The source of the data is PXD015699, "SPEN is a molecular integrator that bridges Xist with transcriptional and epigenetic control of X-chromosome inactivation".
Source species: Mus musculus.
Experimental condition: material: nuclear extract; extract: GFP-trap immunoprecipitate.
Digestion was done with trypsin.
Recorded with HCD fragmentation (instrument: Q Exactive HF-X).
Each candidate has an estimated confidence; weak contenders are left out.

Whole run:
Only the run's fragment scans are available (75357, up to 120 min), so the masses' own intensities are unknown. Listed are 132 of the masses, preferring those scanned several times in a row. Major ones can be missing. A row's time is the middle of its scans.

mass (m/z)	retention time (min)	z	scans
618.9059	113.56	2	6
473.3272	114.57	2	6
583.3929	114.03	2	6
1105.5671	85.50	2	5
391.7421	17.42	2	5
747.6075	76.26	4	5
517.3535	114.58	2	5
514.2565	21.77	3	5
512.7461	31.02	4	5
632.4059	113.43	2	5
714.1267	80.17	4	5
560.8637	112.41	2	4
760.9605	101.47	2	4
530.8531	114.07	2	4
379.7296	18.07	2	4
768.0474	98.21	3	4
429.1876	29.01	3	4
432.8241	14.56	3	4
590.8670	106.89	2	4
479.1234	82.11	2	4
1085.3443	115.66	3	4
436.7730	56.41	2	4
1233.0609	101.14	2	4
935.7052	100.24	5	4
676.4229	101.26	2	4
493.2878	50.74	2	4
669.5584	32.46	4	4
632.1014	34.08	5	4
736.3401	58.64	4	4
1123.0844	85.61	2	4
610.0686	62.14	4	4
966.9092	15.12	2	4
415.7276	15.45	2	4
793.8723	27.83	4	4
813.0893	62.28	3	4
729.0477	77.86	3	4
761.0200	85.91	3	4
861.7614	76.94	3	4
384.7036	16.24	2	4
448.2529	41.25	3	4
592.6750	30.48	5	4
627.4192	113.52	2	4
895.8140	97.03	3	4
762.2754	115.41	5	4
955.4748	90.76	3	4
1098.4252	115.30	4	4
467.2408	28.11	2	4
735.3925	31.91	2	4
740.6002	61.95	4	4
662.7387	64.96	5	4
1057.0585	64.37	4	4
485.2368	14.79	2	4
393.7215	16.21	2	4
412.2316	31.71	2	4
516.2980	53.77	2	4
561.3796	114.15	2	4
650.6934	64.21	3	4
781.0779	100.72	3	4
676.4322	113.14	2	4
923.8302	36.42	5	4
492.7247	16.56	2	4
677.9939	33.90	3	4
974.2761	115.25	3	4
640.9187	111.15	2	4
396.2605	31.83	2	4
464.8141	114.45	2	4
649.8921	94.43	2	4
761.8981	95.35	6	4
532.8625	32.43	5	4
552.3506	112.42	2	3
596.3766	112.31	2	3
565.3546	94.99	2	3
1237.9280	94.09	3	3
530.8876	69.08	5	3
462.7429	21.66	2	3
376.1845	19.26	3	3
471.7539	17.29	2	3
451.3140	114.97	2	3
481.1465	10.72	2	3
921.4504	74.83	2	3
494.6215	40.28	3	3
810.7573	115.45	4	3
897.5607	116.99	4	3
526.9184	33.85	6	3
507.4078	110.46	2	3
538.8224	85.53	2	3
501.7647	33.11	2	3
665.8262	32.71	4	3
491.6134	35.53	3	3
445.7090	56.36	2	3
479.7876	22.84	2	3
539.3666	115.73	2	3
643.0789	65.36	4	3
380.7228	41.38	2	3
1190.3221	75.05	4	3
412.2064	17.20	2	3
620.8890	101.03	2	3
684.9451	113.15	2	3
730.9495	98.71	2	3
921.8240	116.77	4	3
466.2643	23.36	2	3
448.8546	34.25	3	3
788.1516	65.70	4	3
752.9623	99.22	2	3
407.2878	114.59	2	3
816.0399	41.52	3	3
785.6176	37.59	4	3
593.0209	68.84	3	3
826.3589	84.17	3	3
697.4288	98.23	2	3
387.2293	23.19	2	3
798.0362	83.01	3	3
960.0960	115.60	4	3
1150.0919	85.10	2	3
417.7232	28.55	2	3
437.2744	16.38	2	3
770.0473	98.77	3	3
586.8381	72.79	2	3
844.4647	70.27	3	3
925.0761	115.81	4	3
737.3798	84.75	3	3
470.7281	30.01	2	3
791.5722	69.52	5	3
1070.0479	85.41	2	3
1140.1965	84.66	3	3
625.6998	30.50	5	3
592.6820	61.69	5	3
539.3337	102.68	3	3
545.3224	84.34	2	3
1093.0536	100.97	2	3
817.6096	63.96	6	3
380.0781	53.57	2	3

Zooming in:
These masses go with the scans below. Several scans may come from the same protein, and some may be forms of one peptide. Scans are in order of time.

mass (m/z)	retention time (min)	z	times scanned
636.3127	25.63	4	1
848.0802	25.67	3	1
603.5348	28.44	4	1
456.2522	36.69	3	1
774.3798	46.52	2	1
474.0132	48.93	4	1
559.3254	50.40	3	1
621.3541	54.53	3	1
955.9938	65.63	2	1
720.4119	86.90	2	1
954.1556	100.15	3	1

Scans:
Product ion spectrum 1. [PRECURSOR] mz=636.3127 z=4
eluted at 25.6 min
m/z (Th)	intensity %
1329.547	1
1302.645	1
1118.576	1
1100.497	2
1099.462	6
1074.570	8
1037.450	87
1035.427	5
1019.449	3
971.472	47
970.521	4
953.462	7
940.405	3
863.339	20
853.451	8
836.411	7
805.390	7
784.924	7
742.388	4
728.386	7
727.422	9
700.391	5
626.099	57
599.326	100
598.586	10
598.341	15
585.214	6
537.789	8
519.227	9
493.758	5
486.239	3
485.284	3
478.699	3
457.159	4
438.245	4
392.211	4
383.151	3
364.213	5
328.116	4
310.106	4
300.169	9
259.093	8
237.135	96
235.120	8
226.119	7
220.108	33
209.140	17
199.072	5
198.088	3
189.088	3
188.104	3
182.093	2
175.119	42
Peak identities: 599.326 = y6 | 175.119 = y1 | 300.169 = y6 2+ | 727.422 = y7 | 853.451 = y15 2+ | 784.924 = y14 2+ | 728.386 = y13 2+ | 805.390 = y21 3+ | 585.214 = b5-H2O | 199.072 = b2-NH3 | 364.213 = y7 2+ | 970.521 = y17 2+ | 328.116 = b3-NH3 | 457.159 = b4-NH3 | 478.699 = b8-H2O 2+ | 485.284 = y9 2+ | 188.104 = a2 | 198.088 = b2-H2O
Likeliest peptide: QSEEEPHHLEEVENKKPGGNVR (confidence 90%)
From: Protein BEX4 (Bex4, Q9CWT2)

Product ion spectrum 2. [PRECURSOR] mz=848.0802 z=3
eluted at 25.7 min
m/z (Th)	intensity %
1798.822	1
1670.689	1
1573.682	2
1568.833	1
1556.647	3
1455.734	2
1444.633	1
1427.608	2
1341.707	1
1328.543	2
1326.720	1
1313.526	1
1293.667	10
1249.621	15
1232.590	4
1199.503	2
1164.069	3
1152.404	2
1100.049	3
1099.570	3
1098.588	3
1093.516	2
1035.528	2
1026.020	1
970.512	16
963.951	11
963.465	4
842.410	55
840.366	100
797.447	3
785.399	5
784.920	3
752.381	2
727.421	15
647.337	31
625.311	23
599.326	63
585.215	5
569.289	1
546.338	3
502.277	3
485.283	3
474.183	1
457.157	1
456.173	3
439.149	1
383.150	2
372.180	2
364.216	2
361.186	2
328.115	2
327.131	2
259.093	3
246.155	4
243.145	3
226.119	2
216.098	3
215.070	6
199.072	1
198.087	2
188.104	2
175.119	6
Same neutral mass as scan 1, in a different charge state and at about the same time. Recurring here: that scan's y1, y6, y7, y7 2+, y9 2+, y14 2+ and y17 2+.
Peak identities: 599.326 = y6 | 842.410 = precursor-NH3 3+ | 970.512 = y17 2+ | 727.421 = y7 | 963.951 = b16-NH3 2+ | 175.119 = y1 | 585.215 = b5-H2O | 963.465 = b16-H2O 2+ | 1556.647 = b13-NH3 | 243.145 = int NK | 1098.588 = y10 | 784.920 = y14 2+ | 1164.069 = y20 2+ | 456.173 = b4-H2O | 502.277 = y5 | 259.093 = int EE | 1099.570 = y19 2+ | 216.098 = b2 | 485.283 = y9 2+ | 1427.608 = b12-NH3 | 364.216 = y7 2+ | 188.104 = a2 | 372.180 = int PHH | 1328.543 = b11-NH3 | 328.115 = b3-NH3 | 1573.682 = b13 | 1199.503 = b10-NH3 | 198.087 = b2-H2O | 327.131 = b3-H2O | 1455.734 = y13 | 1326.720 = y12 | 457.157 = b4-NH3 | 1670.689 = b14-NH3 | 474.183 = b4 | 1026.020 = y18-H2O 2+ | 199.072 = b2-NH3 | 1568.833 = y14 | 1444.633 = b12 | 1798.822 = b15-NH3
Likeliest peptide: QSEEEPHHLEEVENKKPGGNVR (confidence 99%)
From: Protein BEX4 (Bex4, Q9CWT2)

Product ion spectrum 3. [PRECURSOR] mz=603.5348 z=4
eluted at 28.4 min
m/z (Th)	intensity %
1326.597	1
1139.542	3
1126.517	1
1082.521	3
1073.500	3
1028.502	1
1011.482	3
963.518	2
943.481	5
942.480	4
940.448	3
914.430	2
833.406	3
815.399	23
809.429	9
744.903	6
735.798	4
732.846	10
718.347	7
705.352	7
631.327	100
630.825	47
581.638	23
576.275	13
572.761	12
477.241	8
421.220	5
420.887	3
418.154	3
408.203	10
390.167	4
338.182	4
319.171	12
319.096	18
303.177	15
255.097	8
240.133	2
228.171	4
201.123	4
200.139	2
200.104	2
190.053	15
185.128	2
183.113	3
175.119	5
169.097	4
Peak identities: 815.399 = y8 | 303.177 = y2 | 576.275 = y5 | 408.203 = y8 2+ | 718.347 = y7 | 175.119 = y1 | 1139.542 = b12 | 940.448 = y18-NH3 2+ | 1326.597 = y13-NH3 | 1126.517 = y11-NH3
Likeliest peptide: AAEDAGPAQTRAEEAQPAAGTDQR (confidence 90%)
From: RRM domain-containing protein (Hnrnpll, Q3UXJ3)

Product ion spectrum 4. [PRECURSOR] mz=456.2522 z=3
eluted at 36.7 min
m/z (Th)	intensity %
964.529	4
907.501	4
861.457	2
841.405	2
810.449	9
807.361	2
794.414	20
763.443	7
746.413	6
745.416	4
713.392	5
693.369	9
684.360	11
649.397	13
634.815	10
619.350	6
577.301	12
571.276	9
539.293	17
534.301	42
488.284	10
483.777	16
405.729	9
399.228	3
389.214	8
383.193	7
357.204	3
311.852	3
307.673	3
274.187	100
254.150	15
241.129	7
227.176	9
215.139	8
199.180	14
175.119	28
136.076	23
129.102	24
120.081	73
Peak identities: 274.187 = y2 | 534.301 = y9 2+ | 175.119 = y1 | 539.293 = b5-H2O | 483.777 = y8 2+ | 488.284 = y4 | 810.449 = y7 | 405.729 = y7 2+ | 389.214 = y3 | 215.139 = int IT | 383.193 = b4-H2O | 619.350 = y11 2+ | 713.392 = y6 | 357.204 = y6 2+ | 861.457 = b8-H2O
Likeliest peptide: EGITRPPQVDVR (confidence 99%)
From: SR-related and CTD-associated factor 8 (Scaf8, Q6DID3)

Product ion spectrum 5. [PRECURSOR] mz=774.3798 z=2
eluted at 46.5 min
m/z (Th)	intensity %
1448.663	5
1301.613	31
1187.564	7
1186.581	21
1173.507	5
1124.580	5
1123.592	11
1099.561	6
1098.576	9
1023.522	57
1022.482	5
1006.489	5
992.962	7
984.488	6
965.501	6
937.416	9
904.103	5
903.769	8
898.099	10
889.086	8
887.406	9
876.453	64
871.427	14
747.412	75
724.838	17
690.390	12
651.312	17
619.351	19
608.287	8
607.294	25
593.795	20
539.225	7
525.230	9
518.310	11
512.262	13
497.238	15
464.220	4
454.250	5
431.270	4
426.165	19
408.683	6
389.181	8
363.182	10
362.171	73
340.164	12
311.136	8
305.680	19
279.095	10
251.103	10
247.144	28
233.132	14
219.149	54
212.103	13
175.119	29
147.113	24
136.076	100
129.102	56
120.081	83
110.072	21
Peak identities: 136.076 = Y immonium | 120.081 = F immonium | 747.412 = y7 | 362.171 = b3 | 876.453 = y8 | 1023.522 = y9 | 129.102 = y1-H2O | 219.149 = a2 | 1301.613 = y11 | 247.144 = b2 | 147.113 = y1 | 1186.581 = y10 | 593.795 = y10 2+ | 619.351 = y5 | 426.165 = int FDY | 724.838 = y12 2+ | 651.312 = y11 2+ | 497.238 = a4 | 512.262 = y9 2+ | 690.390 = y6 | 518.310 = y4 | 251.103 = int DY-CO | 279.095 = int DY | 525.230 = b4 | 311.136 = int YF | 1006.489 = y9-NH3 | 1448.663 = y12 | 431.270 = y3
Likeliest peptide: VFDYFEGATSQRK (confidence 99%)
From: SR-related and CTD-associated factor 8 (Scaf8, Q6DID3)

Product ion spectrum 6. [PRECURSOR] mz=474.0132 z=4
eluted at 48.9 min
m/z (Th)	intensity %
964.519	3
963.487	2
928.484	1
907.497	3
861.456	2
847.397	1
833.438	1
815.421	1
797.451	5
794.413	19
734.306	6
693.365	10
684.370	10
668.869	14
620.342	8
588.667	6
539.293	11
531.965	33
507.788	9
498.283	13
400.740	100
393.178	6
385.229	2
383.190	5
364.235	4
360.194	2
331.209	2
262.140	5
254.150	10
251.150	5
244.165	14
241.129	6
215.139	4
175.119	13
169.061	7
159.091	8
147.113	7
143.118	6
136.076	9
Against scan 4, this peptide measures about 526.29 Da heavier. Recurring here: scan 4's y1. Shifted by that mass, divided by the ion's charge: that scan's y6 2+ to 620.342 (y11 2+ here), y7 2+ to 668.869 (y12 2+ here), y9 2+ to 797.451 (y14 2+ here).
Peak identities: 400.740 = y7 2+ | 531.965 = y14 3+ | 668.869 = y12 2+ | 498.283 = y13 3+ | 175.119 = y1 | 539.293 = b5-H2O | 507.788 = y9 2+ | 620.342 = y11 2+ | 169.061 = b2-H2O | 588.667 = y16 3+ | 797.451 = y14 2+ | 383.190 = b4-H2O | 215.139 = int IT | 331.209 = y3 | 861.456 = b8-H2O
Likeliest peptide: EGITRPPQVDVRDVVGR (confidence 99%)
From: SR-related and CTD-associated factor 8 (Scaf8, Q6DID3)

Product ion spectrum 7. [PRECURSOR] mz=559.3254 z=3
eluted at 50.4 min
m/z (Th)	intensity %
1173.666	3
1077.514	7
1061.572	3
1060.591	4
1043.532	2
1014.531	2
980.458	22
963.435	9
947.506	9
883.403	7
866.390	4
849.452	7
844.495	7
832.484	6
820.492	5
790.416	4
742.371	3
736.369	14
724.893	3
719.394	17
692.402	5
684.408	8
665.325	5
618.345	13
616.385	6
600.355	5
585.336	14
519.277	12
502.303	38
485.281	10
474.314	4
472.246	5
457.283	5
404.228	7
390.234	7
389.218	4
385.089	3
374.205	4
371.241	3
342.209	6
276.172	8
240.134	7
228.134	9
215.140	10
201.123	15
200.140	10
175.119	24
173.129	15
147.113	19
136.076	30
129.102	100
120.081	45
Peak identities: 129.102 = y1-H2O | 120.081 = F immonium | 147.113 = y1 | 719.394 = y6 | 618.345 = y5 | 519.277 = y4 | 485.281 = b4-H2O | 947.506 = y8 | 276.172 = b2 | 404.228 = b3 | 844.495 = b7 | 390.234 = y3 | 616.385 = b5 | 832.484 = y7 | 1060.591 = y9 | 1173.666 = y10
Likeliest peptide: FKQVILDLTVEKDK (confidence 99%)
From: Protein BEX4 (Bex4, Q9CWT2)

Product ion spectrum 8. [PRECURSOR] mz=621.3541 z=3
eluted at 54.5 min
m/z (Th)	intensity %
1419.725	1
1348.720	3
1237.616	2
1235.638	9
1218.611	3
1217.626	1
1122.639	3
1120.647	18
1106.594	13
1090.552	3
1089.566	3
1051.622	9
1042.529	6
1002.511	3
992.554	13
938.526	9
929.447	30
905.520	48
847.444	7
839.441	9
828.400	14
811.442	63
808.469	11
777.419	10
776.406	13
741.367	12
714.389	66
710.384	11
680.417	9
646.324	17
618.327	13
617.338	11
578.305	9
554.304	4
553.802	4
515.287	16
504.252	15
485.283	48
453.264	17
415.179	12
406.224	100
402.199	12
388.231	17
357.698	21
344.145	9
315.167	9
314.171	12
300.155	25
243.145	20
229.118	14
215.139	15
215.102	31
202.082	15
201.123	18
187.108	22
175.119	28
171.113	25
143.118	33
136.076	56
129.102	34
Peak identities: 406.224 = y7 2+ | 714.389 = y6 | 811.442 = y7 | 143.118 = a2 | 175.119 = y1 | 171.113 = b2 | 300.155 = b3 | 357.698 = y6 2+ | 1120.647 = y10 | 504.252 = y4 | 617.338 = y5 | 315.167 = int INS | 1051.622 = b10 | 938.526 = b9
Likeliest peptide: GLEINSKPVLPPINSQR (confidence 99%)
From: Suppressor of fused homolog (Sufu, Q9Z0P7)
Probable co-eluting peptide: VDVEALENSPGATYIRK [z=3] - 215.102 = b2 | 314.171 = b3 | 808.469 = y7 | 905.520 = y8 | 992.554 = y9 | 1106.594 = y10 | 1235.638 = y11 | 1348.720 = y12

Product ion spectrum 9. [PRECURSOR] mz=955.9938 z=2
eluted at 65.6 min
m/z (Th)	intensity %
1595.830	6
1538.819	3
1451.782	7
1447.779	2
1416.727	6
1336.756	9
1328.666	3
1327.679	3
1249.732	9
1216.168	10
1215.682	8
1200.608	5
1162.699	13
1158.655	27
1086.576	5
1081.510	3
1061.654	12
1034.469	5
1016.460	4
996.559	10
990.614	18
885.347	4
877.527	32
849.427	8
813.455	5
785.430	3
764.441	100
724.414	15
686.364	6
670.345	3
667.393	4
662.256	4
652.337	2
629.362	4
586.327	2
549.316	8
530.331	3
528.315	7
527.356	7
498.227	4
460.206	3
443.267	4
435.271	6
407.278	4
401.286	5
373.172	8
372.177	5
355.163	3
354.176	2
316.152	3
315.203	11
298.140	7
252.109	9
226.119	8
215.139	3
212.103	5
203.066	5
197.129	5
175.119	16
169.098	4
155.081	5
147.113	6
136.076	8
Peak identities: 764.441 = y6 | 877.527 = y7 | 990.614 = y8 | 175.119 = y1 | 1162.699 = y10 | 1061.654 = y9 | 1249.732 = y11 | 1336.756 = y12 | 373.172 = b4 | 1451.782 = y13 | 298.140 = b3-H2O | 1595.830 = y15 | 401.286 = y3 | 203.066 = b2 | 1034.469 = b11 | 662.256 = b7 | 1016.460 = b11-H2O | 667.393 = y5 | 530.331 = y4 | 1538.819 = y14 | 355.163 = b4-H2O | 460.206 = b5 | 316.152 = b3
Likeliest peptide: DSLGSDSSTAIIPHELIR (confidence 99%)
From: Suppressor of fused homolog (Sufu, Q9Z0P7)

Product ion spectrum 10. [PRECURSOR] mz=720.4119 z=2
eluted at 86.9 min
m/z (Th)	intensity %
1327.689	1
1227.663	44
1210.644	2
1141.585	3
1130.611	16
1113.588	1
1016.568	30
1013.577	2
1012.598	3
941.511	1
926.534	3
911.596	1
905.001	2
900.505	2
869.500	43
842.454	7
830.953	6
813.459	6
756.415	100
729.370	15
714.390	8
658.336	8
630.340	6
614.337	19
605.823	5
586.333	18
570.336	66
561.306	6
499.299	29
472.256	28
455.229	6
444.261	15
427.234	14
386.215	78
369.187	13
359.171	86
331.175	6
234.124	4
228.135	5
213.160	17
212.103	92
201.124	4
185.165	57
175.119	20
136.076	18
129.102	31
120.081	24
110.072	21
Peak identities: 756.415 = y6 | 212.103 = int PN | 359.171 = int PNF | 386.215 = y3 | 570.336 = y5 | 185.165 = a2 | 1227.663 = y10 | 869.500 = y7 | 1016.568 = y8 | 499.299 = y4 | 472.256 = int PNFL | 120.081 = F immonium | 175.119 = y1 | 614.337 = y10 2+ | 213.160 = b2 | 1130.611 = y9 | 729.370 = int PNFLWA | 369.187 = y3-NH3 | 658.336 = int PNFLW | 605.823 = y10-NH3 2+ | 1210.644 = y10-NH3 | 1113.588 = y9-NH3
Likeliest peptide: LVPNFLWAIPNR (confidence 99%)
From: Protein BEX4 (Bex4, Q9CWT2)

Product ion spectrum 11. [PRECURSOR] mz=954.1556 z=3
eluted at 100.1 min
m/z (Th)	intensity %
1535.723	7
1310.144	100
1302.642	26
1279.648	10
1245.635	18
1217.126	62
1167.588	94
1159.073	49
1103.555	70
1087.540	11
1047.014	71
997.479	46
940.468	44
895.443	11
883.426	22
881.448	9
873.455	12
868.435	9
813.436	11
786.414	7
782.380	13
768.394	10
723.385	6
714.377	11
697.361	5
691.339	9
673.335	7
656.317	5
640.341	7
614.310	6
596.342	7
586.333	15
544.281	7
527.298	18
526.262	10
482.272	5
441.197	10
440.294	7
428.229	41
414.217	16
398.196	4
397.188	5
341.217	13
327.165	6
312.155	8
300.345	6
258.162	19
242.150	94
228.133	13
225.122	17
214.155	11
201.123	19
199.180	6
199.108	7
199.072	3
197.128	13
Peak identities: 1167.588 = y19 2+ | 242.150 = b2 | 1047.014 = y17 2+ | 1103.555 = y18 2+ | 1217.126 = y20 2+ | 1159.073 = y19-NH3 2+ | 997.479 = y16 2+ | 428.229 = b3 | 883.426 = y14 2+ | 527.298 = b4 | 225.122 = b2-NH3 | 414.217 = int QWV | 228.133 = int VQ | 341.217 = int VQL | 214.155 = a2 | 526.262 = y4 | 544.281 = y8 2+
Likeliest peptide: LQWVQLVDLTEIYGDRLYETSYR (confidence 90%)
From: General transcription factor 3C polypeptide 4 (Gtf3c4, Q8BMQ2)

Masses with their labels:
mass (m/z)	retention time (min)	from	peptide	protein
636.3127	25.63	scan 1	QSEEEPHHLEEVENKKPGGNVR	Bex4
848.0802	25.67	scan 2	QSEEEPHHLEEVENKKPGGNVR	Bex4
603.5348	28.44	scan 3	AAEDAGPAQTRAEEAQPAAGTDQR	Hnrnpll
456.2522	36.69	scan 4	EGITRPPQVDVR	Scaf8
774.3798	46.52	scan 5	VFDYFEGATSQRK	Scaf8
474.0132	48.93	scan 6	EGITRPPQVDVRDVVGR	Scaf8
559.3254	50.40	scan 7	FKQVILDLTVEKDK	Bex4
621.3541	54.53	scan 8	GLEINSKPVLPPINSQR	Sufu
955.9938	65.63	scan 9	DSLGSDSSTAIIPHELIR	Sufu
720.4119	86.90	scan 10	LVPNFLWAIPNR	Bex4
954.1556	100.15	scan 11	LQWVQLVDLTEIYGDRLYETSYR	Gtf3c4

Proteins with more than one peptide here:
- Scans 1, 2, 7 and 10: 3 peptides of Protein BEX4 (Bex4, Q9CWT2). These scans cover residues 5-18, 29-50 and 56-67 of its 118 residues.
- Scans 4, 5 and 6: 3 peptides of SR-related and CTD-associated factor 8 (Scaf8, Q6DID3). These scans cover residues 1023-1039 and 1192-1204 of its 1268 residues.
- Scans 8 and 9: 2 peptides of Suppressor of fused homolog (Sufu, Q9Z0P7). These scans cover residues 315-331 and 345-362 of its 484 residues.